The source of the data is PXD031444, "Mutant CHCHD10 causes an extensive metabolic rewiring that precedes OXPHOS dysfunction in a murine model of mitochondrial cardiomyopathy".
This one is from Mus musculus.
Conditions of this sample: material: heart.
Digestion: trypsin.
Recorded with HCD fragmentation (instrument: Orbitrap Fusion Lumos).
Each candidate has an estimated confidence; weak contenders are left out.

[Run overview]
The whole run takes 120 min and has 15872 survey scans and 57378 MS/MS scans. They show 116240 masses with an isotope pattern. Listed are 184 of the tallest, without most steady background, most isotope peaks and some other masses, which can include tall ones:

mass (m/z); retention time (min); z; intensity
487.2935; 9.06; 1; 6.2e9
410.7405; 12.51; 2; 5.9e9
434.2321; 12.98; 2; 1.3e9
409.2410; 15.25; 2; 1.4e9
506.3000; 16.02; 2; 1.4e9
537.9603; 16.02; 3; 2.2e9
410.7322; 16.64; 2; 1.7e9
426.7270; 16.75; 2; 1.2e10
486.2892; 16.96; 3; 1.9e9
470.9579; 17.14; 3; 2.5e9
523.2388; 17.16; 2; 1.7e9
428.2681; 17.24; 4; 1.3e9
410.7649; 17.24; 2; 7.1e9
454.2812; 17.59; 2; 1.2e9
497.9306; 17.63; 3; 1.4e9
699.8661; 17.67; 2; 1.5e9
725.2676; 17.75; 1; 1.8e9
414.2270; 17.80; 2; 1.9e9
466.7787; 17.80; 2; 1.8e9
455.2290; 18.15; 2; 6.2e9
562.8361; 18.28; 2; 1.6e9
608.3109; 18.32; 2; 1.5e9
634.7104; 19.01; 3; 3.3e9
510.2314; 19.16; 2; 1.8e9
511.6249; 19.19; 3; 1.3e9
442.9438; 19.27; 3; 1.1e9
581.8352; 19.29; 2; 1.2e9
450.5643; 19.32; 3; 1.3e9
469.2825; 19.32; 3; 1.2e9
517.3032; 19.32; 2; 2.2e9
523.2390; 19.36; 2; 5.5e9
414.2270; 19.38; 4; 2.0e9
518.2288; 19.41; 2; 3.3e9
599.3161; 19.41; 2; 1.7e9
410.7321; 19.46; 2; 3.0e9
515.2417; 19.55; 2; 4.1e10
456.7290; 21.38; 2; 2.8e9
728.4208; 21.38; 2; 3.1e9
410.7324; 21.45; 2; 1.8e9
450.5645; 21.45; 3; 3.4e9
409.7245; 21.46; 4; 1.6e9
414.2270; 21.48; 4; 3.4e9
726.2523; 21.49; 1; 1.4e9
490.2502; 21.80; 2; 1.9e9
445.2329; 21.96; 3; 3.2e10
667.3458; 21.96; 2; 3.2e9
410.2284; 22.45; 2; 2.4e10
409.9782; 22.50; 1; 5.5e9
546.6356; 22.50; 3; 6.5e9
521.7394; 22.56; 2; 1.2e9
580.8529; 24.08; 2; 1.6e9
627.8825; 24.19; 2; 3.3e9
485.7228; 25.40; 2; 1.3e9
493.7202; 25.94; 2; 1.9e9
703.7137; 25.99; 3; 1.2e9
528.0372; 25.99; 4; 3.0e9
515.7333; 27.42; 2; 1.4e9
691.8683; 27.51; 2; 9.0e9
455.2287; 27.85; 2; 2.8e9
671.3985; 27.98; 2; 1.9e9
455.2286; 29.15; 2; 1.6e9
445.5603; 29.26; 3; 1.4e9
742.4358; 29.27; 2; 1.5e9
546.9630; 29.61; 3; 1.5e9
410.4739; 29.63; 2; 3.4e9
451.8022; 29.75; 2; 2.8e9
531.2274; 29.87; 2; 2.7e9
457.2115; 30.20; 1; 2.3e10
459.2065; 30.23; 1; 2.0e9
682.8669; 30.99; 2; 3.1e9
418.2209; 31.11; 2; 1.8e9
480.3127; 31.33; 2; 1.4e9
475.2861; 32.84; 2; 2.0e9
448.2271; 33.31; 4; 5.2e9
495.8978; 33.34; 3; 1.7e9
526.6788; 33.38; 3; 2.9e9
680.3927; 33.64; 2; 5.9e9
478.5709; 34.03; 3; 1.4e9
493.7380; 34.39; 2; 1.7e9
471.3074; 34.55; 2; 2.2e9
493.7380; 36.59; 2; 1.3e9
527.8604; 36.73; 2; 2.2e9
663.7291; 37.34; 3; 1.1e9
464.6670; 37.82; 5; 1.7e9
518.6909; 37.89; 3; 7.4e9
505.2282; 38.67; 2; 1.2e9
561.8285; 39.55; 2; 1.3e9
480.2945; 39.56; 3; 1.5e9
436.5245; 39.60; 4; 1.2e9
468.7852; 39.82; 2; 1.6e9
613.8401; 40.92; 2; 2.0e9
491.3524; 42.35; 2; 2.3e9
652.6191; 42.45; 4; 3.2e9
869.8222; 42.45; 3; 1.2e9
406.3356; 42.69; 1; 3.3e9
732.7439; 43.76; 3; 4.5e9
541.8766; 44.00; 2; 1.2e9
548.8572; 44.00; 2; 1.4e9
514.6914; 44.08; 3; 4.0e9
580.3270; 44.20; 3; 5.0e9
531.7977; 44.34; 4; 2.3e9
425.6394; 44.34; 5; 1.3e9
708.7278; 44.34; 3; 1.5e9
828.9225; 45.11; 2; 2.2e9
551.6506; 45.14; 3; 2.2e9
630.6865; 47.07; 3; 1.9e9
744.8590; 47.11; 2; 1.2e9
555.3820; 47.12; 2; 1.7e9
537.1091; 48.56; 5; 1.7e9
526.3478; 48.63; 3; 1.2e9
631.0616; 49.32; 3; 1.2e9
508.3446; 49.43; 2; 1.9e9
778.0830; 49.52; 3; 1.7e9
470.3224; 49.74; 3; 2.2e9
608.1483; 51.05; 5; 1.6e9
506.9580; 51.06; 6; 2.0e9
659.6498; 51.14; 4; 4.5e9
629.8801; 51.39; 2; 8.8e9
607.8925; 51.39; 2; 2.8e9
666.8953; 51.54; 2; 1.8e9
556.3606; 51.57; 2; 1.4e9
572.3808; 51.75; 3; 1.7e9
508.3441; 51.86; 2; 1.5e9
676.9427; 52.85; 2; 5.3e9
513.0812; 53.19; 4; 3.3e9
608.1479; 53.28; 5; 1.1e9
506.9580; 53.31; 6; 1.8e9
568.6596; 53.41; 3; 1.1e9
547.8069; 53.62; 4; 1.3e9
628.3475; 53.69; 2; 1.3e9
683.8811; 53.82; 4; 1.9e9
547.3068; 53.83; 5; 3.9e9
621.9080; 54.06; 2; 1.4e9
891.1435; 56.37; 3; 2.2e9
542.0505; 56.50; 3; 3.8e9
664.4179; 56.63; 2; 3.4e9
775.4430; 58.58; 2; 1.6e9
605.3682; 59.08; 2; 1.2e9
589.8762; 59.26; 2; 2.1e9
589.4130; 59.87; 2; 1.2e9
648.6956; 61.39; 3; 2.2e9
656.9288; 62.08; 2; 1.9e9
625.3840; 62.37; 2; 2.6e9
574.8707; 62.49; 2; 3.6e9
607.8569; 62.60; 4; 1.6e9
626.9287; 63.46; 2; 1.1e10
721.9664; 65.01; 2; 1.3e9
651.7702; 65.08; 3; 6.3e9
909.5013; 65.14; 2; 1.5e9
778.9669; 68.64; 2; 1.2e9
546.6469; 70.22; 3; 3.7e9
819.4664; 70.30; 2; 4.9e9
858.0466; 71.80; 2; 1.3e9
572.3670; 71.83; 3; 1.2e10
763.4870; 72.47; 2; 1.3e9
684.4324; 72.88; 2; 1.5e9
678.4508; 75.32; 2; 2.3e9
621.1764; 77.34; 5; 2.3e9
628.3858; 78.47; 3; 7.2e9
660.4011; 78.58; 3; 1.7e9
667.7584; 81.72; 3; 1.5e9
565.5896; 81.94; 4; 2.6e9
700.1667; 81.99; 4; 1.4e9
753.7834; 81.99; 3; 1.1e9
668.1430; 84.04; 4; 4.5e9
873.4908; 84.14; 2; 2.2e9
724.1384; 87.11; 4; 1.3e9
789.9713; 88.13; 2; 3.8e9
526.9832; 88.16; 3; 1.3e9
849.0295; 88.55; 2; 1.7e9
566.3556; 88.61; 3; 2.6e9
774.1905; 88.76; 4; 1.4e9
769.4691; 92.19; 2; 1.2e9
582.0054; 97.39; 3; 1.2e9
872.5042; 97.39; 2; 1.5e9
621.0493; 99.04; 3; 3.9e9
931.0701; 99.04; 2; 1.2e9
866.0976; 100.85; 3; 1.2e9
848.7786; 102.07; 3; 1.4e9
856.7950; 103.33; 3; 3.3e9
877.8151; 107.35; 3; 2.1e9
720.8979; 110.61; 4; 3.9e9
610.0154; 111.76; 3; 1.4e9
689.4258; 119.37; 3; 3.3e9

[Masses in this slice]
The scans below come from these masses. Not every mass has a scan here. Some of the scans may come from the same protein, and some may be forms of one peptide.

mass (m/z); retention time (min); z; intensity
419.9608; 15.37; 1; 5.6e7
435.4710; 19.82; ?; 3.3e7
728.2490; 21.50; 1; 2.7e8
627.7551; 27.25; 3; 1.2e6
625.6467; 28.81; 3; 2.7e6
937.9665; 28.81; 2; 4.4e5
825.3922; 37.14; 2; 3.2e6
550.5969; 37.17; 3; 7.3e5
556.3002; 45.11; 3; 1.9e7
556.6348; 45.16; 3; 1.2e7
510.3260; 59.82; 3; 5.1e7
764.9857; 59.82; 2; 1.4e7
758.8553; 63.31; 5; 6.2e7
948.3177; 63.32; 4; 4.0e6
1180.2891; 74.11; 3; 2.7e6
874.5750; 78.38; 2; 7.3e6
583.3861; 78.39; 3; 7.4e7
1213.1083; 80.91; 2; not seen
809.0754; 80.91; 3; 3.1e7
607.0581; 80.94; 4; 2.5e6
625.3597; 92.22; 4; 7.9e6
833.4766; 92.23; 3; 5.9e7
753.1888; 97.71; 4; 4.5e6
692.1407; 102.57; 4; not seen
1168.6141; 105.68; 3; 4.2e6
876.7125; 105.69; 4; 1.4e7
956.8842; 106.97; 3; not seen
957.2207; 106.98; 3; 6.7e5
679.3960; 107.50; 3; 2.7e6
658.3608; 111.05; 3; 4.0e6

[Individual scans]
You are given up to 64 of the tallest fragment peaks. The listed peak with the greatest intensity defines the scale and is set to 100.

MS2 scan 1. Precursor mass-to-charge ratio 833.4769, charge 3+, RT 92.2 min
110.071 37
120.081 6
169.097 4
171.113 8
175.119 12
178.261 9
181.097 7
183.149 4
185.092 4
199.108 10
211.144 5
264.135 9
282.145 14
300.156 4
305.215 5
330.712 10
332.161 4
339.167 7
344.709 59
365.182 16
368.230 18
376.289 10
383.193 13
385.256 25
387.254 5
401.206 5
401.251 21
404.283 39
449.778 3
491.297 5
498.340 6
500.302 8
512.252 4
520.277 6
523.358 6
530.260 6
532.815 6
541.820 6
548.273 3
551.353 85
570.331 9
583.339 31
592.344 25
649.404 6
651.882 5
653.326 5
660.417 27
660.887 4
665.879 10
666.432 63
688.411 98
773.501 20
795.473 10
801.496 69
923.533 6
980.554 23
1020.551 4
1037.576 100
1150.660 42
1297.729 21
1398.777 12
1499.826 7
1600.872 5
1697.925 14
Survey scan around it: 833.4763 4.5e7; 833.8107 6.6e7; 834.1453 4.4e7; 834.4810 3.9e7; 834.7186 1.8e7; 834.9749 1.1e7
Peaks accounted for: 110.071: imm H | 120.081: imm F | 169.097: internal-PA | 171.113: internal-IG | 175.119: y1+ | 181.097: internal-PT-H2O | 183.149: internal-LP-CO | 199.108: internal-PT | 211.144: internal-LP | 282.145: internal-PTT-H2O | 300.156: internal-PTT | 305.215: tag ion | 344.709: b3++ | 368.230: y3-NH3+ | 376.289: a1+ | 385.256: y3+ | 401.206: internal-PTTT | 401.251: b4++ | 404.283: b1+ | 449.778: b5++ | 491.297: b6-H2O++ | 498.340: y4+ | 500.302: b6++ | 523.358: a2+ | 541.820: b7-H2O++ | 548.273: internal-PTTTF | 551.353: b2+ | 592.344: b8-H2O++ | 649.404: y6-NH3+ | 660.417: a3+ | 665.879: b9-H2O++ | 666.432: y6+ | 688.411: b3+ | 773.501: a4+ | 795.473: y7+ | 801.496: b4+ | 923.533: y8+ | 980.554: y9+ | 1020.551: y10-NH3+ | 1037.576: y10+ | 1150.660: y11+ | 1297.729: y12+ | 1398.777: y13+ | 1499.826: y14+ | 1600.872: y15+ | 1697.925: y16+
First choice: [TMTpro]-VFHLPTTTFIGGQEPALPLR [near certain]
Source protein: 2-oxoglutarate dehydrogenase complex component E1 (Ogdh, Q60597)

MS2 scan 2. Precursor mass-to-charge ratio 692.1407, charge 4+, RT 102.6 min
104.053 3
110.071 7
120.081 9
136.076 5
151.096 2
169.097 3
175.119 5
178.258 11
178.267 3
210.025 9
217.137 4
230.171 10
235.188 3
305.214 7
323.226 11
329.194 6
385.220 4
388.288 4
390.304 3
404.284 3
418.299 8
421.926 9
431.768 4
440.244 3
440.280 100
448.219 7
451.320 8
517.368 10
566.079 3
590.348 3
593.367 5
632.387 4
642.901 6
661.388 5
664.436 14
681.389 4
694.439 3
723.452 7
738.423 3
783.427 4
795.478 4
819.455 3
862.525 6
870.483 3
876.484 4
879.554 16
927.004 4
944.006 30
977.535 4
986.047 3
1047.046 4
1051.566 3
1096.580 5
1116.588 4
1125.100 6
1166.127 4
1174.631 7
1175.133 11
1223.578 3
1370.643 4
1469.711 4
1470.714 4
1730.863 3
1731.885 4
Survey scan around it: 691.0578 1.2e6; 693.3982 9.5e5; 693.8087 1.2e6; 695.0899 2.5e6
Peaks accounted for: 104.053: imm M | 120.081: imm F | 136.076: imm Y | 169.097: internal-PA | 175.119: y1+ | 305.214: tag ion | 329.194: y3+ | 385.220: internal-IDR | 390.304: a1+ | 418.299: b1+ | 421.926: y11+++ | 431.768: y8-NH3++ | 440.280: y8++ | 517.368: b2+ | 632.387: y11++ | 664.436: b3+ | 681.389: y12-NH3++ | 694.439: y6-NH3+ | 783.427: y20+++ | 795.478: b4+ | 819.455: y14-NH3++ | 862.525: y8-NH3+ | 876.484: y15-NH3++ | 879.554: y8+ | 927.004: y16-NH3++ | 944.006: b13++ | 986.047: y17++ | 1051.566: y18++ | 1116.588: y19-NH3++ | 1125.100: y19++ | 1166.127: y20-NH3++ | 1174.631: y20++ | 1175.133: y20++ M+1
First choice: [TMTpro]-IVFMTTNYIDRLDPALIRPGR [very likely]
Source protein: Mitochondrial chaperone BCS1 (Bcs1l, Q9CZP5)

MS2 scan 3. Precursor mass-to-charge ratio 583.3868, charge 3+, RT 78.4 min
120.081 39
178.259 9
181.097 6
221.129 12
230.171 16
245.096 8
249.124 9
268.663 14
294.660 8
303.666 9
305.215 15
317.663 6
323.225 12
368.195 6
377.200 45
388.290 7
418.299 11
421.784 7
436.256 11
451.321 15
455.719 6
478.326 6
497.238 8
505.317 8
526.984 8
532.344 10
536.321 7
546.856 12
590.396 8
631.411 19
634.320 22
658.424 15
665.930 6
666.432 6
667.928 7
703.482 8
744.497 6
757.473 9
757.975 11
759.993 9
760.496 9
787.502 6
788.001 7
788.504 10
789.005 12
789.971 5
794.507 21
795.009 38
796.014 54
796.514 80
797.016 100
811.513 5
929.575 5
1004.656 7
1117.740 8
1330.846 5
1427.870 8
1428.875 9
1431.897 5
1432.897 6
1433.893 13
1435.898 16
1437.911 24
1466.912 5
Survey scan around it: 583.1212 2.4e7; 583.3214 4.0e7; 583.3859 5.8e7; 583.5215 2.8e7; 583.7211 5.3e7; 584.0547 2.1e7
Peaks accounted for: 305.215: tag ion | 418.299: b1+ | 451.321: y1+ | 532.344: b2+ | 590.396: y2-NH3+ | 631.411: b3+ | 665.930: y9++ | 666.432: y9++ M+1 | 703.482: y3-NH3+ | 744.497: b4+ | 929.575: b6+ | 1004.656: y6+ | 1117.740: y7+ | 1330.846: y9+
First choice: [TMTpro]-LNVLANVIRK[TMTpro] [very likely]
Source protein: 2-oxoglutarate dehydrogenase complex component E1 (Ogdh, Q60597)

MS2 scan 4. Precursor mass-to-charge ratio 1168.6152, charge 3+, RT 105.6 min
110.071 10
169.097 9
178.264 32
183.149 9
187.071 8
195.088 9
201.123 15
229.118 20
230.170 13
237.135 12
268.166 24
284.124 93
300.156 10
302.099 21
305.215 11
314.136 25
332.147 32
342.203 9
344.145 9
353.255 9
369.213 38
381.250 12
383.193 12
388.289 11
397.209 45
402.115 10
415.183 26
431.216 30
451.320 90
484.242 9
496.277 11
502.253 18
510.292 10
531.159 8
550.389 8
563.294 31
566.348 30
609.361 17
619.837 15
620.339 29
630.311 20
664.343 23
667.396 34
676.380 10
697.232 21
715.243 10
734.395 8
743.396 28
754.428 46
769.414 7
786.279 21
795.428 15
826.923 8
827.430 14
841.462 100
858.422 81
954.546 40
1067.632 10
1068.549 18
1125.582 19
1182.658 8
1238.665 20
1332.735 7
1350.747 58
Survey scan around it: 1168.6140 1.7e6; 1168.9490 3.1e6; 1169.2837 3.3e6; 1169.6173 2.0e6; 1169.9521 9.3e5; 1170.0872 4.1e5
Peaks accounted for: 110.071: imm H | 169.097: internal-PA | 187.071: internal-DA | 195.088: b2+ | 201.123: internal-IS | 229.118: internal-LD | 237.135: internal-HV | 268.166: internal-PLG | 284.124: internal-PAD | 300.156: internal-LDA | 302.099: internal-DAD | 305.215: tag ion | 314.136: b3-H2O+ | 332.147: b3+ | 342.203: internal-ILD | 344.145: internal-DLD | 381.250: internal-PLGI | 383.193: internal-DPLG | 397.209: internal-PADI | 415.183: internal-LDAD | 431.216: b4+ | 451.320: y1+ | 484.242: b5-H2O+ | 502.253: b5+ | 510.292: internal-PADII | 563.294: b11++ | 566.348: y2+ | 609.361: internal-PLGILD | 619.837: b12++ | 630.311: b6+ | 667.396: y3+ | 676.380: b13++ | 743.396: b7+ | 754.428: y4+ | 769.414: b15++ | 826.923: b16++ | 827.430: b16++ M+1 | 841.462: y5+ | 858.422: b8+ | 954.546: y6+ | 1067.632: y7+ | 1125.582: b11+ | 1182.658: y8+ | 1238.665: b12+ | 1332.735: y10-H2O+ | 1350.747: y10+
First choice: GHHVAQLDPLGILDADLDSSVPADIISSTDK[TMTpro] [near certain]
Source protein: 2-oxoglutarate dehydrogenase complex component E1 (Ogdh, Q60597)

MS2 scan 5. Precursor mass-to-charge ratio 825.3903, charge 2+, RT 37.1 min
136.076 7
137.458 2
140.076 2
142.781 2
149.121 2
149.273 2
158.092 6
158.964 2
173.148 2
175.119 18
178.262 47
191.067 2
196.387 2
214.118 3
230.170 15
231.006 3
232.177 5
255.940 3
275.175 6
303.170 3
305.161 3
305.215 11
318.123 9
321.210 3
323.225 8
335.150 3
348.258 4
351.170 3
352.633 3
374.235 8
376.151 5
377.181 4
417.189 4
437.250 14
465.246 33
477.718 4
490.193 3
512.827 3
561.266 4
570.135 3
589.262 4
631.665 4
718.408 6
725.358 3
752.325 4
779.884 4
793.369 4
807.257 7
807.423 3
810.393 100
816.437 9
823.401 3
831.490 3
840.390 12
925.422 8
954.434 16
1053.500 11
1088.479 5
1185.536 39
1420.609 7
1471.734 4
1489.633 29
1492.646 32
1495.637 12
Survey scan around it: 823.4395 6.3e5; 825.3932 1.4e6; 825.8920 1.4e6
Peaks accounted for: 136.076: imm Y | 158.092: y1-NH3+ | 175.119: y1+ | 214.118: internal-GGV | 305.215: tag ion | 318.123: y2-NH3+ | 335.150: y2+ | 376.151: internal-PYD | 377.181: internal-GGVY | 417.189: y3-NH3+ | 437.250: a1+ | 465.246: b1+ | 490.193: internal-PYDGG | 589.262: internal-PYDGGV | 725.358: b3+ | 793.369: y7-NH3+ | 810.393: y7+ | 840.390: b4+ | 925.422: y8+ | 954.434: b6+ | 1053.500: b7+ | 1088.479: y9+ | 1185.536: y10+
First choice: [TMTpro]-C[Carbamidomethyl]PYDGGVYVC[Carbamidomethyl]R [near certain]
Source protein: Myosin-binding protein C, cardiac-type (Mybpc3, O70468)

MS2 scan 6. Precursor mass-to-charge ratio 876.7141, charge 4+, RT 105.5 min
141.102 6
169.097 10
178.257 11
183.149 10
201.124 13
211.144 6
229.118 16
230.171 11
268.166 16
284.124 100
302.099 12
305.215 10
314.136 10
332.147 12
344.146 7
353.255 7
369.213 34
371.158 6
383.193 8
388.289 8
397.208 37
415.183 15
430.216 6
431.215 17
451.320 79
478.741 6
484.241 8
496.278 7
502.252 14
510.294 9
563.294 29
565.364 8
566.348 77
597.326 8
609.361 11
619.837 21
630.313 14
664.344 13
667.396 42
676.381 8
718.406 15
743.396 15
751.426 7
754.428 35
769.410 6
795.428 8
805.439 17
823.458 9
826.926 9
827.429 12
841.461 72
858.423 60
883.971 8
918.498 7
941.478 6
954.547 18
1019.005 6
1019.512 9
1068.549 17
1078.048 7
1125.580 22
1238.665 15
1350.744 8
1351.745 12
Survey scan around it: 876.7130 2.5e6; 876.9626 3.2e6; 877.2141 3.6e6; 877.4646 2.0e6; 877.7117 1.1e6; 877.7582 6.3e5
The same neutral mass as scan 4, in a different charge state and at about the same time. Shared peaks include that scan's b16++, y1+, y2+, y3+, y4+, y5+, y6+ and y10+.
Peaks accounted for: 141.102: internal-PA-CO | 169.097: internal-PA | 183.149: internal-PL-CO | 201.124: internal-IS | 211.144: internal-PL | 229.118: internal-LD | 268.166: internal-PLG | 284.124: internal-PAD | 302.099: internal-DAD | 305.215: tag ion | 314.136: b3-H2O+ | 332.147: b3+ | 344.146: internal-DLD | 383.193: internal-DPLG | 397.208: internal-PADI | 415.183: internal-LDAD | 431.215: b4+ | 451.320: y1+ | 484.241: b5-H2O+ | 502.252: b5+ | 510.294: internal-PADII | 563.294: b11++ | 566.348: y2+ | 597.326: internal-PADIIS | 609.361: internal-PLGILD | 619.837: b12++ | 630.313: b6+ | 667.396: y3+ | 676.381: b13++ | 743.396: b7+ | 754.428: y4+ | 769.410: b15++ | 826.926: b16++ | 827.429: b16++ M+1 | 841.461: y5+ | 858.423: b8+ | 954.547: y6+ | 1019.005: b20-H2O++ | 1019.512: b20-H2O++ M+1 | 1125.580: b11+ | 1238.665: b12+ | 1350.744: y10+ | 1351.745: b13+
First choice: GHHVAQLDPLGILDADLDSSVPADIISSTDK[TMTpro] [near certain]
Source protein: 2-oxoglutarate dehydrogenase complex component E1 (Ogdh, Q60597)

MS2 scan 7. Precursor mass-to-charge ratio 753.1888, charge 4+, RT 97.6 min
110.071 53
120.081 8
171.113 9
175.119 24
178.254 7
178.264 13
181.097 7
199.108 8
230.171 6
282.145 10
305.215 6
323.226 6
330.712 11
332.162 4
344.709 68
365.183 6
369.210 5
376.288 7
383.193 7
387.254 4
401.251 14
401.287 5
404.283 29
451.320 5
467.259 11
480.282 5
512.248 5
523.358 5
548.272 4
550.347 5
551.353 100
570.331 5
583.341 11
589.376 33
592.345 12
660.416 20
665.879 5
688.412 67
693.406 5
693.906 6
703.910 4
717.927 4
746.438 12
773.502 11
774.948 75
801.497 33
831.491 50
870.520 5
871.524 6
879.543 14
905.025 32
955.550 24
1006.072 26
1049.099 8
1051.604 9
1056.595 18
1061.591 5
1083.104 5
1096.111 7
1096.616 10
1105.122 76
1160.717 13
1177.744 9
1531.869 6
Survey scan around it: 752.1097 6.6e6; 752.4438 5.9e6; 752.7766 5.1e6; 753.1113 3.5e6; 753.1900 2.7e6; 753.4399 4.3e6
Relative to scan 1, this peptide measures about 511.32 Da heavier. Recurring here: scan 1's b1+, b2+, b3+, b3++, b4+, b4++ and y1+. Shifted by that mass: scan 1's y6+ to 1177.744 (y10+ here).
Peaks accounted for: 110.071: imm H | 120.081: imm F | 171.113: internal-IG | 175.119: y1+ | 181.097: internal-PT-H2O | 199.108: internal-PT | 305.215: tag ion | 344.709: b3++ | 376.288: a1+ | 401.251: b4++ | 401.287: y3+ | 404.283: b1+ | 523.358: a2+ | 548.272: internal-PTTTF | 551.353: b2+ | 589.376: y10++ | 592.345: b8-H2O++ | 660.416: a3+ | 665.879: b9-H2O++ | 688.412: b3+ | 717.927: y12++ | 746.438: y13++ | 773.502: a4+ | 774.948: y14++ | 801.497: b4+ | 831.491: y15++ | 879.543: y7-NH3+ | 905.025: y16++ | 955.550: y17++ | 1006.072: y18++ | 1056.595: y19++ | 1096.111: y20-H2O++ | 1096.616: y20-NH3++ | 1105.122: y20++ | 1160.717: y10-NH3+ | 1177.744: y10+ | 1531.869: y14-NH3+
First choice: [TMTpro]-VFHLPTTTFIGGQEPALPLREIIR [near certain]
Source protein: 2-oxoglutarate dehydrogenase complex component E1 (Ogdh, Q60597)

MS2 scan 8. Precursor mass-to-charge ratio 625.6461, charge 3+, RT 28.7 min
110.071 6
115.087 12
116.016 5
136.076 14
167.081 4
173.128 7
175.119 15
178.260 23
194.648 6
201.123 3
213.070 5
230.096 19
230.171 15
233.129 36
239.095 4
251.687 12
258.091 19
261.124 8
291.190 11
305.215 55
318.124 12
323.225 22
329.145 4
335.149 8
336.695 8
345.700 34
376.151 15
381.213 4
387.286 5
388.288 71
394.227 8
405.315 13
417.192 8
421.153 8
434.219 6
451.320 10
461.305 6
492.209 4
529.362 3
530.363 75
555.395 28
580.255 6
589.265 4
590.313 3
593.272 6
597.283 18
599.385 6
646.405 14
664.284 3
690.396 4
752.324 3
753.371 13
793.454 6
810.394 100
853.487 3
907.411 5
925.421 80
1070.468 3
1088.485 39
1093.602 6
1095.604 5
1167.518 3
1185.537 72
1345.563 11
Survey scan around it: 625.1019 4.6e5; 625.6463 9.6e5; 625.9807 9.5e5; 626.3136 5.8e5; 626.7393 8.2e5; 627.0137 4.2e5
Against scan 5, this peptide measures about 225.15 Da heavier. Shared peaks include that scan's y1+, y2+, y7+, y8+, y9+ and y10+. Shifted by that mass: that scan's b1+ to 690.396 (b3+ here).
Peaks accounted for: 136.076: imm Y | 175.119: y1+ | 230.096: internal-PC[Carbamidomethyl]-CO | 233.129: internal-PY-CO | 258.091: internal-PC[Carbamidomethyl] | 261.124: internal-PY | 305.215: tag ion | 318.124: y2-NH3+ | 329.145: internal-DGGV | 335.149: y2+ | 336.695: b3-H2O++ | 345.700: b3++ | 376.151: internal-PYD | 394.227: b4++ | 405.315: a1+ | 417.192: y3-NH3+ | 421.153: internal-C[Carbamidomethyl]PY | 434.219: y3+ | 530.363: b2+ | 580.255: y4-NH3+ | 589.265: internal-PYDGGV | 593.272: y10++ | 597.283: y4+ | 664.284: y11-H2O++ | 690.396: b3+ | 753.371: y6+ | 810.394: y7+ | 907.411: y8-H2O+ | 925.421: y8+ | 1070.468: y9-H2O+ | 1088.485: y9+ | 1167.518: y10-H2O+ | 1185.537: y10+ | 1345.563: y11+
First choice: K[TMTpro]PC[Carbamidomethyl]PYDGGVYVC[Carbamidomethyl]R [very likely]; else [TMTpro]-KPC[Carbamidomethyl]PYDGGVYVC[Carbamidomethyl]R [long shot]
These differ only in where the modification sits.
Source protein: Myosin-binding protein C, cardiac-type (Mybpc3, O70468)

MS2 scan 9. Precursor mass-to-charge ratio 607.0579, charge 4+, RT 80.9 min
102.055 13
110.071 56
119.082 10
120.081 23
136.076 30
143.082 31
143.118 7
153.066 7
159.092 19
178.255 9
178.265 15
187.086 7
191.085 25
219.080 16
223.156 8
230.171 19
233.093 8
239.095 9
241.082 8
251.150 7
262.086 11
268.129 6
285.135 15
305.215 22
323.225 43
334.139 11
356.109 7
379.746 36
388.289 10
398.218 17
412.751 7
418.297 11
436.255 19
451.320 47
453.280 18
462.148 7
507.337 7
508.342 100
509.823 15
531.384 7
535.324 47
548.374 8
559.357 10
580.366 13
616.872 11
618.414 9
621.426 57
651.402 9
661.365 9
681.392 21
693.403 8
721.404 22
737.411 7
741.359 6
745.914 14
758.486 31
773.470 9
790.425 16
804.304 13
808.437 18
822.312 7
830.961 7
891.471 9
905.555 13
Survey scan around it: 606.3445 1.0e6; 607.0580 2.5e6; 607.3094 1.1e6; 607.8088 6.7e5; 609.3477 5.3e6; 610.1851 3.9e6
Peaks accounted for: 102.055: imm E | 110.071: imm H | 120.081: imm F | 191.085: a2+ | 219.080: b2+ | 223.156: internal-HI-CO | 251.150: internal-HI | 262.086: internal-TC[Carbamidomethyl] | 285.135: internal-FH | 305.215: tag ion | 379.746: y4++ | 398.218: internal-LFH | 451.320: y1+ | 453.280: y5++ | 462.148: b4-H2O+ | 508.342: y2+ | 509.823: y6++ | 559.357: y7++ | 616.872: y8++ | 621.426: y3+ | 681.392: y9++ | 745.914: y10++ | 758.486: y4+ | 804.304: b8-H2O+ | 822.312: b8+ | 830.961: y12++ | 905.555: y5+
First choice: SMTC[Carbamidomethyl]PSTGLEEDVLFHIGK[TMTpro] [near certain]
Source protein: 2-oxoglutarate dehydrogenase complex component E1 (Ogdh, Q60597)

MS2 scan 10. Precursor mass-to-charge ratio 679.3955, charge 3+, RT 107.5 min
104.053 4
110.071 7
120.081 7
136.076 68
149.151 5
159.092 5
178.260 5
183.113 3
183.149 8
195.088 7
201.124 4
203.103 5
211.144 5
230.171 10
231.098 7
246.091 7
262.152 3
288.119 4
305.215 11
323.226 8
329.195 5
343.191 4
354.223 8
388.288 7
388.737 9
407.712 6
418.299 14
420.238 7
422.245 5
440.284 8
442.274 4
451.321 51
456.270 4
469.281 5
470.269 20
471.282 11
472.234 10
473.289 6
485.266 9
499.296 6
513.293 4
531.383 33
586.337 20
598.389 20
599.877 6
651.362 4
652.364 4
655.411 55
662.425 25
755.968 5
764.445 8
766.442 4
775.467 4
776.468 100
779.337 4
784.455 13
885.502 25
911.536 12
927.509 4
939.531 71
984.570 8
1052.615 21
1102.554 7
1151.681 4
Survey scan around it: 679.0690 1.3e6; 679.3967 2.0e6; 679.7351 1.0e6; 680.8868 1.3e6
Peaks accounted for: 104.053: imm M | 120.081: imm F | 136.076: imm Y | 183.113: internal-VT-H2O | 201.124: internal-VT | 203.103: internal-TE-CO | 231.098: internal-TE | 246.091: internal-MN | 288.119: internal-TEG | 305.215: tag ion | 418.299: b1+ | 451.321: y1+ | 531.383: b2+ | 598.389: y2+ | 655.411: y3+ | 662.425: b3+ | 766.442: y4-H2O+ | 776.468: b4+ | 784.455: y4+ | 885.502: y5+ | 911.536: a5+ | 939.531: b5+ | 984.570: y6+ | 1052.615: b6+ | 1151.681: b7+
First choice: [TMTpro]-LIMNYLVTEGFK[TMTpro] [near certain]
Source protein: Glucose-induced degradation protein 8 homolog (Gid8, Q9D7M1)

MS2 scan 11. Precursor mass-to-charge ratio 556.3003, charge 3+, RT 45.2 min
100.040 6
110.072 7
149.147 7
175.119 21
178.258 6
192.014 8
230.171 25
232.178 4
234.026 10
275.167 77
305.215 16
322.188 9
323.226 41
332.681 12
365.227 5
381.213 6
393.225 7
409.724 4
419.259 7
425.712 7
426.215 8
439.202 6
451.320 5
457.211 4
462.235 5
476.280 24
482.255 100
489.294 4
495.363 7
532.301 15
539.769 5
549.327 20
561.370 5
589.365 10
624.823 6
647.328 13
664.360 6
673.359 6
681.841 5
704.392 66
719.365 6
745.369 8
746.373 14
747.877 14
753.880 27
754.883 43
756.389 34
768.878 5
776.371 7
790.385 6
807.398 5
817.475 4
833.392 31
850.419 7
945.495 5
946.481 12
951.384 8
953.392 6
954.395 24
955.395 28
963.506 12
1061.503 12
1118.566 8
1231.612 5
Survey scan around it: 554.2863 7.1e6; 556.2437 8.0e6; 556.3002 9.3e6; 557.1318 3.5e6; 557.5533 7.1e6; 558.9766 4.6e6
Peaks accounted for: 175.119: y1+ | 275.167: y4++ | 305.215: tag ion | 322.188: y2+ | 332.681: y5++ | 419.259: b1+ | 425.712: y7++ | 476.280: b2+ | 482.255: y8++ | 532.301: y4-NH3+ | 539.769: y9++ | 549.327: y4+ | 561.370: a3+ | 589.365: b3+ | 624.823: y11++ | 647.328: y5-NH3+ | 664.360: y5+ | 673.359: b10++ | 704.392: b4+ | 776.371: y6-NH3+ | 817.475: b5+ | 833.392: y7-NH3+ | 850.419: y7+ | 945.495: y8-H2O+ | 946.481: y8-NH3+ | 963.506: y8+ | 1061.503: y9-NH3+ | 1118.566: b8+ | 1231.612: y11-NH3+
First choice: [TMTpro]-NGLDLGEDARFR [near certain]
Source protein: Myosin-binding protein C, cardiac-type (Mybpc3, O70468)

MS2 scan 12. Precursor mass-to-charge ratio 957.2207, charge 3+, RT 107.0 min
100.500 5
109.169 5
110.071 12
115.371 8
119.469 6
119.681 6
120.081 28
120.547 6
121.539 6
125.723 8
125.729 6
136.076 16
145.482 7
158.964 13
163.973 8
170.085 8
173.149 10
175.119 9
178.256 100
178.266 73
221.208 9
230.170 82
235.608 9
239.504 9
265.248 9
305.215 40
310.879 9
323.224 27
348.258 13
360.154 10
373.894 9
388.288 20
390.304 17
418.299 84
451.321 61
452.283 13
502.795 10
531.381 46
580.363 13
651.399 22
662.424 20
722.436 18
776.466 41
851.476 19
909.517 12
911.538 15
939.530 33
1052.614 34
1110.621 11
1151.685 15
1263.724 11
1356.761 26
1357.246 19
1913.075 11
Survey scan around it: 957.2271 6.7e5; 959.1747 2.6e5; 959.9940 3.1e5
Peaks accounted for: 120.081: imm F | 136.076: imm Y | 305.215: tag ion | 390.304: a1+ | 418.299: b1+ | 451.321: y1+ | 531.381: b2+ | 580.363: y2+ | 651.399: y3+ | 662.424: b3+ | 722.436: y4+ | 776.466: b4+ | 851.476: y5+ | 911.538: a5+ | 939.530: b5+ | 1052.614: b6+ | 1151.685: b7+ | 1913.075: y12-NH3+
First choice: [TMTpro]-LIMNYLVTEGFK[TMTpro]EAAEK[TMTpro] selected as M+1 [near certain]
Source protein: Glucose-induced degradation protein 8 homolog (Gid8, Q9D7M1)

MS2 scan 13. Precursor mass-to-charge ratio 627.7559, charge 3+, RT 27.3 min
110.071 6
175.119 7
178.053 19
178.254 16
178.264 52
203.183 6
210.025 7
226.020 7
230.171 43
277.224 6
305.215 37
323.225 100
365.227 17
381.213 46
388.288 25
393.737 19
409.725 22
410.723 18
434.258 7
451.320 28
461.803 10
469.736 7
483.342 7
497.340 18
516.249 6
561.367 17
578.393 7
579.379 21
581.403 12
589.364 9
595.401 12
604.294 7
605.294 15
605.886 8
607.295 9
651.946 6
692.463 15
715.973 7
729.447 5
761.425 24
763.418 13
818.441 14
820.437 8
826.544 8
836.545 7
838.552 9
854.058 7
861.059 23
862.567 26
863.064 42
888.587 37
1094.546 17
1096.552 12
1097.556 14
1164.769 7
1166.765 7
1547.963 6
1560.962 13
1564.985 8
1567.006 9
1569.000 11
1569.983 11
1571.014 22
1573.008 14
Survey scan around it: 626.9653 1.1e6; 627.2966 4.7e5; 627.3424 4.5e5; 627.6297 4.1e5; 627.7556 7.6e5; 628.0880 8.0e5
Peaks accounted for: 305.215: tag ion | 451.320: y1+ | 497.340: b3++ | 561.367: b2+ | 579.379: y2+ | 595.401: b5++ | 651.946: b6++ | 692.463: y3+ | 715.973: b7++ | 888.587: y5+
First choice: K[TMTpro]QK[TMTpro]PVLQK[TMTpro] [toss-up]; else [TMTpro]-KQK[TMTpro]PVLQK[TMTpro] [long shot]
These differ only in where the modification sits.
Source protein: 2-oxoglutarate dehydrogenase complex component E1 (Ogdh, Q60597), if the peptide is right

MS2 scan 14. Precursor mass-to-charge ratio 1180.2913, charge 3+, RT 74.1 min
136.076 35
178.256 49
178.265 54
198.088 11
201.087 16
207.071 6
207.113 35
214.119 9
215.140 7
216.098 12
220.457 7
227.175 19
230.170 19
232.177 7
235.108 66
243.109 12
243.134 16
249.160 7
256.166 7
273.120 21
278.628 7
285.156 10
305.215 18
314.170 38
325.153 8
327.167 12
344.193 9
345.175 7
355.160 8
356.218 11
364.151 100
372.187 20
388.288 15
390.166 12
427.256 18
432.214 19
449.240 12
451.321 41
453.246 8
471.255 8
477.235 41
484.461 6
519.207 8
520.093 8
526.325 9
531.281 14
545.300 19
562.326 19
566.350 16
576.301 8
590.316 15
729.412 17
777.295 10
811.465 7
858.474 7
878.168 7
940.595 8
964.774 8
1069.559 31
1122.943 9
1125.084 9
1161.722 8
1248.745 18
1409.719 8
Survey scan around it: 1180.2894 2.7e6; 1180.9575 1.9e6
Peaks accounted for: 136.076: imm Y | 207.113: a2+ | 235.108: b2+ | 256.166: internal-GVV | 273.120: internal-SQG | 285.156: internal-QGV | 305.215: tag ion | 314.170: internal-AEL | 355.160: internal-QPE | 356.218: internal-ELL | 364.151: b3+ | 372.187: internal-VSQG | 390.166: internal-PEY | 427.256: internal-AELL | 449.240: a4+ | 451.321: y1+ | 477.235: b4+ | 519.207: internal-PEYE | 562.326: a5+ | 566.350: y2+ | 590.316: b5+ | 729.412: y3+ | 777.295: internal-PEYEEE | 1069.559: y12++ | 1125.084: y13-NH3++ | 1161.722: y4+ | 1248.745: y5+
First choice: YAELLVSQGVVNQPEYEEEISK[TMTpro]YDK[TMTpro] [very likely]
Source protein: 2-oxoglutarate dehydrogenase complex component E1 (Ogdh, Q60597)

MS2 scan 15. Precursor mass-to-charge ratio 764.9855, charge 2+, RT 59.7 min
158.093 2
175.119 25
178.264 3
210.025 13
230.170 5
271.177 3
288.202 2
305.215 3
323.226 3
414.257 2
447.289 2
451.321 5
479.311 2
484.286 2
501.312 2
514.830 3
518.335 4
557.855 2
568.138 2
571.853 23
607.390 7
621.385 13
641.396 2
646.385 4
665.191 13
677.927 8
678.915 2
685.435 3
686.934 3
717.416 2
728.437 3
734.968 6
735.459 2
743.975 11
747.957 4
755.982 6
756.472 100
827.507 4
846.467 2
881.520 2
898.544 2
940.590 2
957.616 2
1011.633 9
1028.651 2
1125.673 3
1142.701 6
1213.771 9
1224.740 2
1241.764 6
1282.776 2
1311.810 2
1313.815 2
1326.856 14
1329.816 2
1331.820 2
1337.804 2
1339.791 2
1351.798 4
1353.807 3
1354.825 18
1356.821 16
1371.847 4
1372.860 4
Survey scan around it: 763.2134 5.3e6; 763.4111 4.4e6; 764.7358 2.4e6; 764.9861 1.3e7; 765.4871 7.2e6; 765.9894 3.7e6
Peaks accounted for: 158.093: y1-NH3+ | 175.119: y1+ | 271.177: y2-NH3+ | 288.202: y2+ | 305.215: tag ion | 414.257: b5-NH3++ | 479.311: b6++ | 484.286: y4-NH3+ | 501.312: y4+ | 514.830: b7++ | 518.335: b2+ | 571.853: b8++ | 621.385: b9++ | 677.927: b10++ | 685.435: y6+ | 728.437: b4-NH3+ | 755.982: precursor-H2O++ | 756.472: precursor-NH3++ | 827.507: b5-NH3+ | 881.520: y8-NH3+ | 898.544: y8+ | 940.590: b6-NH3+ | 957.616: b6+ | 1011.633: y9+ | 1028.651: b7+ | 1125.673: b8-NH3+ | 1142.701: b8+ | 1213.771: a9+ | 1224.740: b9-NH3+ | 1241.764: b9+
First choice: [TMTpro]-GRLNVLANVIR [near certain]
Source protein: 2-oxoglutarate dehydrogenase complex component E1 (Ogdh, Q60597)

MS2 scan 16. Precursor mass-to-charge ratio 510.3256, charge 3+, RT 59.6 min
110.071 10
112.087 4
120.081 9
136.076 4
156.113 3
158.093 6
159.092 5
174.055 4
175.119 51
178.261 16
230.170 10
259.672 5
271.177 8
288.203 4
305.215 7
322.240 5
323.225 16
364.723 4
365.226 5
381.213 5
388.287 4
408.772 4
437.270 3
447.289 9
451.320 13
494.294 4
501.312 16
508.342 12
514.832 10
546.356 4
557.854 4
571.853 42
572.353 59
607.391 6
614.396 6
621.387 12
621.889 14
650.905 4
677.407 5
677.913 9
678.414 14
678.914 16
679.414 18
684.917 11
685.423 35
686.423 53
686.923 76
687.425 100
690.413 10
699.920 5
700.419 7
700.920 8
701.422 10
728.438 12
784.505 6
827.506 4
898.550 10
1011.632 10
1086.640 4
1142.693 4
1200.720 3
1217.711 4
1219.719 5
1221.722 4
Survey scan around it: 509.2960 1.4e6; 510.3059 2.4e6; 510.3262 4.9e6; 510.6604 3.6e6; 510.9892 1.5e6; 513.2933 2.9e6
Same neutral mass as scan 15, at another charge and at about the same time. Recurring here: that scan's b8+, b8++, b9++, y1+, y2+, y4+, y8+ and y9+.
Peaks accounted for: 112.087: imm R-NH3 | 158.093: y1-NH3+ | 175.119: y1+ | 259.672: b2++ | 271.177: y2-NH3+ | 288.203: y2+ | 305.215: tag ion | 364.723: b4-NH3++ | 501.312: y4+ | 514.832: b7++ | 571.853: b8++ | 572.353: y5+ | 614.396: b3-NH3+ | 621.387: b9++ | 621.889: b9++ M+1 | 728.438: b4-NH3+ | 784.505: y7+ | 827.506: b5-NH3+ | 898.550: y8+ | 1011.632: y9+ | 1142.693: b8+
First choice: [TMTpro]-GRLNVLANVIR [near certain]
Source protein: 2-oxoglutarate dehydrogenase complex component E1 (Ogdh, Q60597)

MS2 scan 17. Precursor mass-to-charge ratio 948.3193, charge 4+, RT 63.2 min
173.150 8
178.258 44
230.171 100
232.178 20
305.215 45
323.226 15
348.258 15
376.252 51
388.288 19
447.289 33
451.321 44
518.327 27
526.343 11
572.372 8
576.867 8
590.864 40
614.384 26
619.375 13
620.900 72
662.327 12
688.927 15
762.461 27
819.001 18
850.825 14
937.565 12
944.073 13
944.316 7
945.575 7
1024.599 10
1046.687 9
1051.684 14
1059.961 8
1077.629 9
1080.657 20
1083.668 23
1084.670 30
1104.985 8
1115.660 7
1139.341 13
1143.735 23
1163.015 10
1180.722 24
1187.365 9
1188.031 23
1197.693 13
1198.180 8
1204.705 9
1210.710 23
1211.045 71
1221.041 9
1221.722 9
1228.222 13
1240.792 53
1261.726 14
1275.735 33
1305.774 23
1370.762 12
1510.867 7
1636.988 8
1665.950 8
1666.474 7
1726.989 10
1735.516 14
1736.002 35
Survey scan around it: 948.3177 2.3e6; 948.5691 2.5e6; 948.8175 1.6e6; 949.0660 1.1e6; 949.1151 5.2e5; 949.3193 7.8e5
Peaks accounted for: 305.215: tag ion | 348.258: a1+ | 376.252: b1+ | 447.289: b2+ | 451.321: y1+ | 518.327: b3+ | 526.343: b5++ | 572.372: y4++ | 590.864: b6++ | 614.384: y2+ | 619.375: b4+ | 620.900: y5++ | 688.927: b8++ | 762.461: b9++ | 819.001: b10++ | 850.825: b18+++ | 945.575: b12++ | 1046.687: y3+ | 1051.684: b5+ | 1077.629: y13++ | 1143.735: y4+ | 1180.722: b6+ | 1240.792: y5+ | 1275.735: b18++ | 1305.774: y17++ | 1636.988: b10+
First choice: [TMTpro]-AAATK[TMTpro]EPVFIPRPGITYEPPK[TMTpro]YK[TMTpro] [near certain]
Source protein: Myosin-binding protein C, cardiac-type (Mybpc3, O70468)

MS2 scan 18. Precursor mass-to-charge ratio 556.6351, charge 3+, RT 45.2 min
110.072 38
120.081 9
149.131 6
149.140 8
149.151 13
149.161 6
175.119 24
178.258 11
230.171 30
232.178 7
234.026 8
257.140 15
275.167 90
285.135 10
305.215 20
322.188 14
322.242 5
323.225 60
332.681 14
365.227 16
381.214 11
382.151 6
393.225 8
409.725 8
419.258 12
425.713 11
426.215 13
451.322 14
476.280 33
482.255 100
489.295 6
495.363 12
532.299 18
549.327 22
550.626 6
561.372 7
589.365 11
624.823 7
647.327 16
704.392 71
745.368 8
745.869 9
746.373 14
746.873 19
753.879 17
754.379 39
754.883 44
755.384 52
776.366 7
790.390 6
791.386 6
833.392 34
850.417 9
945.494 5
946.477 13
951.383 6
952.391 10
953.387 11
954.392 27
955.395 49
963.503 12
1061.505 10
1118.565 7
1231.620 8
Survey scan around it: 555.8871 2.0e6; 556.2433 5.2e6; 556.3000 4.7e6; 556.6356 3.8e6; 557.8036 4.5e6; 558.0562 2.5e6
Peaks accounted for: 120.081: imm F | 175.119: y1+ | 275.167: y4++ | 305.215: tag ion | 322.188: y2+ | 332.681: y5++ | 419.258: b1+ | 425.713: y7++ | 426.215: y7++ M+1 | 476.280: b2+ | 482.255: y8++ | 532.299: y4-NH3+ | 549.327: y4+ | 550.626: precursor-NH3+++ | 561.372: a3+ | 589.365: b3+ | 624.823: y11++ | 647.327: y5-NH3+ | 704.392: b4+ | 776.366: y6-NH3+ | 833.392: y7-NH3+ | 850.417: y7+ | 945.494: y8-H2O+ | 946.477: y8-NH3+ | 963.503: y8+ | 1061.505: y9-NH3+ | 1118.565: b8+ | 1231.620: y11-NH3+
First choice: [TMTpro]-NGLDLGEDARFR selected as M+1 [near certain]
Source protein: Myosin-binding protein C, cardiac-type (Mybpc3, O70468)

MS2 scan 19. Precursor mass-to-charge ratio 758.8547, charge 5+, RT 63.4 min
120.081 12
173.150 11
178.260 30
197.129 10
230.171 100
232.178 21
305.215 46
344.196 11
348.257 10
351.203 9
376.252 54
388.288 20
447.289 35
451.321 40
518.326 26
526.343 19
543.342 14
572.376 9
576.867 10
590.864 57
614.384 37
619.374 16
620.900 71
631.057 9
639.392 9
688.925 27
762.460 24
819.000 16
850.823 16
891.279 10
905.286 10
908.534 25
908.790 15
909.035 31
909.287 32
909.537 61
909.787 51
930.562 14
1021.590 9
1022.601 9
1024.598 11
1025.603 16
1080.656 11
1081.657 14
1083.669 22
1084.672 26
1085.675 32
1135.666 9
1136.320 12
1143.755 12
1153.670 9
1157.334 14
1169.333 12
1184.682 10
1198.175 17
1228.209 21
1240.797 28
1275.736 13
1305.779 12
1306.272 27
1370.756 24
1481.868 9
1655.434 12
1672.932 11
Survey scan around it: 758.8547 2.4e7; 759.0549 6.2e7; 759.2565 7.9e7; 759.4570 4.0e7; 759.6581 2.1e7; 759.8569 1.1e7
The same neutral mass as scan 17, at another charge and at about the same time. Shared peaks include that scan's b18++, b18+++, y1+, y2+, y4++, y5+, y5++ and y17++.
Peaks accounted for: 120.081: imm F | 305.215: tag ion | 344.196: internal-PVF | 348.257: a1+ | 376.252: b1+ | 447.289: b2+ | 451.321: y1+ | 518.326: b3+ | 526.343: b5++ | 572.376: y4++ | 590.864: b6++ | 614.384: y2+ | 619.374: b4+ | 620.900: y5++ | 639.392: b7++ | 688.925: b8++ | 762.460: b9++ | 819.000: b10++ | 850.823: b18+++ | 1240.797: y5+ | 1275.736: b18++ | 1305.779: y17++ | 1306.272: y17++ M+1
First choice: [TMTpro]-AAATK[TMTpro]EPVFIPRPGITYEPPK[TMTpro]YK[TMTpro] [near certain]
Source protein: Myosin-binding protein C, cardiac-type (Mybpc3, O70468)

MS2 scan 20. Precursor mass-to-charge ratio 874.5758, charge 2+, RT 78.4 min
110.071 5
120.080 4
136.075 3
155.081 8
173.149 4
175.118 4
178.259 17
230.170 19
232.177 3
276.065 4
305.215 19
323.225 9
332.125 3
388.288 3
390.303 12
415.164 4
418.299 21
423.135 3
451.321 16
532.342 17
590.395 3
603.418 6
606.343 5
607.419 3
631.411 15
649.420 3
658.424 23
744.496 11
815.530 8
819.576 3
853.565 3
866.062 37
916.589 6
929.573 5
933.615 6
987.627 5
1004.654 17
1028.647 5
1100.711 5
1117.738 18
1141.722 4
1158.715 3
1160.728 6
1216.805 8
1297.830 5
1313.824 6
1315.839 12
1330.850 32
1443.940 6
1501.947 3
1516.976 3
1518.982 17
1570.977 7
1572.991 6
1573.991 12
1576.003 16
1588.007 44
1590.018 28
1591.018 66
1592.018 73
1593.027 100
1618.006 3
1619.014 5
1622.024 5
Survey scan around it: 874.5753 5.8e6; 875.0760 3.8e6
The same neutral mass as scan 3, in a different charge state and at about the same time. Shared peaks include scan 3's b2+, b3+, b4+, b6+, y1+, y6+, y7+ and y9+.
Peaks accounted for: 305.215: tag ion | 390.303: a1+ | 418.299: b1+ | 451.321: y1+ | 532.342: b2+ | 590.395: y2-NH3+ | 603.418: a3+ | 607.419: y2+ | 631.411: b3+ | 649.420: b9++ | 744.496: b4+ | 815.530: b5+ | 819.576: y4+ | 866.062: precursor-NH3++ | 916.589: y5-NH3+ | 929.573: b6+ | 933.615: y5+ | 987.627: y6-NH3+ | 1004.654: y6+ | 1028.647: b7+ | 1100.711: y7-NH3+ | 1117.738: y7+ | 1141.722: b8+ | 1216.805: y8+ | 1297.830: b9+ | 1313.824: y9-NH3+ | 1330.850: y9+
First choice: [TMTpro]-LNVLANVIRK[TMTpro] [near certain]
Source protein: 2-oxoglutarate dehydrogenase complex component E1 (Ogdh, Q60597)

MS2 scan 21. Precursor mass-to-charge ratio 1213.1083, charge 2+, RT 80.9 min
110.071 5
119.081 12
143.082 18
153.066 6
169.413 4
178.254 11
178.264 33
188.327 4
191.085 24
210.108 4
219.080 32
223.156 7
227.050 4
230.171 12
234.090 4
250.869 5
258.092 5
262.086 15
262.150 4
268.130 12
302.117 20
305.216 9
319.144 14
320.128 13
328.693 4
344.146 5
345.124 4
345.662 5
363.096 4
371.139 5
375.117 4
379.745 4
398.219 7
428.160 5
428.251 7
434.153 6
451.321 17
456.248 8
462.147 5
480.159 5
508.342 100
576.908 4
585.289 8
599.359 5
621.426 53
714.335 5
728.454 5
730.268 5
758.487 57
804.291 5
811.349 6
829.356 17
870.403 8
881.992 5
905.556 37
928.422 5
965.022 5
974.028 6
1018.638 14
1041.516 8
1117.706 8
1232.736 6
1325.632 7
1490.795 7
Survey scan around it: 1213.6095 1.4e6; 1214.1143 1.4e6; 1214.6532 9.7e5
Same neutral mass as scan 9, in a different charge state and at about the same time. Recurring here: scan 9's b2+, y1+, y2+, y3+, y4+ and y5+.
Peaks accounted for: 110.071: imm H | 191.085: a2+ | 219.080: b2+ | 234.090: internal-TC[Carbamidomethyl]-CO | 258.092: internal-C[Carbamidomethyl]P | 262.086: internal-TC[Carbamidomethyl] | 302.117: b3-H2O+ | 305.216: tag ion | 320.128: b3+ | 344.146: internal-EDV | 345.124: internal-C[Carbamidomethyl]PS | 398.219: internal-LFH | 451.321: y1+ | 456.248: internal-PSTGL | 462.147: b4-H2O+ | 480.159: b4+ | 508.342: y2+ | 585.289: internal-PSTGLE | 621.426: y3+ | 758.487: y4+ | 905.556: y5+ | 965.022: y15-NH3++ | 1018.638: y6+ | 1117.706: y7+ | 1232.736: y8+
First choice: SMTC[Carbamidomethyl]PSTGLEEDVLFHIGK[TMTpro] [near certain]
Source protein: 2-oxoglutarate dehydrogenase complex component E1 (Ogdh, Q60597)

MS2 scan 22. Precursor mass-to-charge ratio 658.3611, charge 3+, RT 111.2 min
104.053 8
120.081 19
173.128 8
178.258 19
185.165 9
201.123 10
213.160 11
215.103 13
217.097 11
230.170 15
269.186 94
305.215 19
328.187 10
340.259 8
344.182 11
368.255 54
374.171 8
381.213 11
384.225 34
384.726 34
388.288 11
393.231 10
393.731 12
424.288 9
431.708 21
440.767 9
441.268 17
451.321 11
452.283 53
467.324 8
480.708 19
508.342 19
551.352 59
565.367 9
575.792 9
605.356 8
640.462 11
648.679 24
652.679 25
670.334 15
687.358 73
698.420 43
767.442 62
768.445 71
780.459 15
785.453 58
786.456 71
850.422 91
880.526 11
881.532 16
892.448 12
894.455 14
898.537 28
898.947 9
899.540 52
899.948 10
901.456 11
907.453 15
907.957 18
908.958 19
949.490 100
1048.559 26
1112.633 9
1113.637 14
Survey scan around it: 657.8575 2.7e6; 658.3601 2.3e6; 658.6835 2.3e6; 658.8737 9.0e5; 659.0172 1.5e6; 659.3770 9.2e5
Peaks accounted for: nothing assigned
First choice: no peptide assigned

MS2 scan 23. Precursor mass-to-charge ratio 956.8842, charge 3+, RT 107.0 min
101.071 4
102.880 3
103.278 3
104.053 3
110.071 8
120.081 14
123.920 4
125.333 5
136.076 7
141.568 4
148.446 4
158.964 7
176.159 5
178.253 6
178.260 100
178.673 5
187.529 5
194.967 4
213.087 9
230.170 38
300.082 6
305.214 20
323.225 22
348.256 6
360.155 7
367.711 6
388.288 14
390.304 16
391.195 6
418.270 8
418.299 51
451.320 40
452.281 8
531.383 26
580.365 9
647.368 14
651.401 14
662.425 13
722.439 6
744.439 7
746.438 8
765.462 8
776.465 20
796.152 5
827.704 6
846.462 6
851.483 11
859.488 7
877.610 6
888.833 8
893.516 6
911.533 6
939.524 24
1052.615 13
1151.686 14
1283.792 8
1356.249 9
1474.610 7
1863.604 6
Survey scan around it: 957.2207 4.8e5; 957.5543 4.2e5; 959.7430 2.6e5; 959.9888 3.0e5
Relative to scan 10, this peptide measures about 832.47 Da heavier. Shared peaks include that scan's b1+, b2+, b3+, b4+, b5+, b6+, b7+ and y1+.
Peaks accounted for: 104.053: imm M | 120.081: imm F | 136.076: imm Y | 305.214: tag ion | 390.304: a1+ | 418.299: b1+ | 451.320: y1+ | 531.383: b2+ | 580.365: y2+ | 651.401: y3+ | 662.425: b3+ | 722.439: y4+ | 744.439: y8++ | 776.465: b4+ | 851.483: y5+ | 859.488: y10++ | 911.533: a5+ | 939.524: b5+ | 1052.615: b6+ | 1151.686: b7+ | 1283.792: y6+
First choice: [TMTpro]-LIMNYLVTEGFK[TMTpro]EAAEK[TMTpro] [near certain]
Source protein: Glucose-induced degradation protein 8 homolog (Gid8, Q9D7M1)

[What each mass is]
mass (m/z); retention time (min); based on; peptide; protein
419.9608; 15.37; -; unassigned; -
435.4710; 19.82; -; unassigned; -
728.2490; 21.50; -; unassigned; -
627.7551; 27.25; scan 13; K[TMTpro]QK[TMTpro]PVLQK[TMTpro] (uncertain); Ogdh, if the peptide is right
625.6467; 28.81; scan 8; K[TMTpro]PC[Carbamidomethyl]PYDGGVYVC[Carbamidomethyl]R (site uncertain); Mybpc3
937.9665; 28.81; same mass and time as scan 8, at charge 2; K[TMTpro]PC[Carbamidomethyl]PYDGGVYVC[Carbamidomethyl]R (site uncertain); Mybpc3
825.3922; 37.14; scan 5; [TMTpro]-C[Carbamidomethyl]PYDGGVYVC[Carbamidomethyl]R; Mybpc3
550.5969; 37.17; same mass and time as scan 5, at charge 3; [TMTpro]-C[Carbamidomethyl]PYDGGVYVC[Carbamidomethyl]R; Mybpc3
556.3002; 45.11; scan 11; [TMTpro]-NGLDLGEDARFR; Mybpc3
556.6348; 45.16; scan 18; [TMTpro]-NGLDLGEDARFR selected as M+1; Mybpc3
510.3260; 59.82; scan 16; [TMTpro]-GRLNVLANVIR; Ogdh
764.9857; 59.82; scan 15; [TMTpro]-GRLNVLANVIR; Ogdh
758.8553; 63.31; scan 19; [TMTpro]-AAATK[TMTpro]EPVFIPRPGITYEPPK[TMTpro]YK[TMTpro]; Mybpc3
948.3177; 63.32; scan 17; [TMTpro]-AAATK[TMTpro]EPVFIPRPGITYEPPK[TMTpro]YK[TMTpro]; Mybpc3
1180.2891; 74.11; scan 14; YAELLVSQGVVNQPEYEEEISK[TMTpro]YDK[TMTpro]; Ogdh
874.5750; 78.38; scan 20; [TMTpro]-LNVLANVIRK[TMTpro]; Ogdh
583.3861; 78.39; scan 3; [TMTpro]-LNVLANVIRK[TMTpro]; Ogdh
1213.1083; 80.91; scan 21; SMTC[Carbamidomethyl]PSTGLEEDVLFHIGK[TMTpro]; Ogdh
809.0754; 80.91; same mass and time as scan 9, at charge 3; SMTC[Carbamidomethyl]PSTGLEEDVLFHIGK[TMTpro]; Ogdh
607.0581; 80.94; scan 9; SMTC[Carbamidomethyl]PSTGLEEDVLFHIGK[TMTpro]; Ogdh
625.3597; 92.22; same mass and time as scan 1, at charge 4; [TMTpro]-VFHLPTTTFIGGQEPALPLR; Ogdh
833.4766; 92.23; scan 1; [TMTpro]-VFHLPTTTFIGGQEPALPLR; Ogdh
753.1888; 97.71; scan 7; [TMTpro]-VFHLPTTTFIGGQEPALPLREIIR; Ogdh
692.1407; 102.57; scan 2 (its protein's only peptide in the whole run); [TMTpro]-IVFMTTNYIDRLDPALIRPGR; Bcs1l (rests on one peptide)
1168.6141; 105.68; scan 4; GHHVAQLDPLGILDADLDSSVPADIISSTDK[TMTpro]; Ogdh
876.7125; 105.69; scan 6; GHHVAQLDPLGILDADLDSSVPADIISSTDK[TMTpro]; Ogdh
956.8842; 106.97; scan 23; [TMTpro]-LIMNYLVTEGFK[TMTpro]EAAEK[TMTpro]; Gid8
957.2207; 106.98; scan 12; [TMTpro]-LIMNYLVTEGFK[TMTpro]EAAEK[TMTpro] selected as M+1; Gid8
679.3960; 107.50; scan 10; [TMTpro]-LIMNYLVTEGFK[TMTpro]; Gid8
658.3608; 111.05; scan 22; unassigned; -

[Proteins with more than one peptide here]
- Scans 1, 3, 4, 6, 7, 9, 14, 15, 16, 20 and 21: 7 peptides of 2-oxoglutarate dehydrogenase complex component E1 (Ogdh, Q60597). These scans cover residues 141-171, 185-208, 313-324, 540-564 and 601-619 of its 1023 residues. Scan 13 may belong here too.
- Scans 5, 8, 11, 17, 18 and 19: 4 peptides of Myosin-binding protein C, cardiac-type (Mybpc3, O70468). These scans cover residues 1147-1169, 1213-1224 and 1238-1250 of its 1270 residues.
- Scans 10, 12 and 23: 2 peptides of Glucose-induced degradation protein 8 homolog (Gid8, Q9D7M1). These scans cover residues 32-48 of its 228 residues.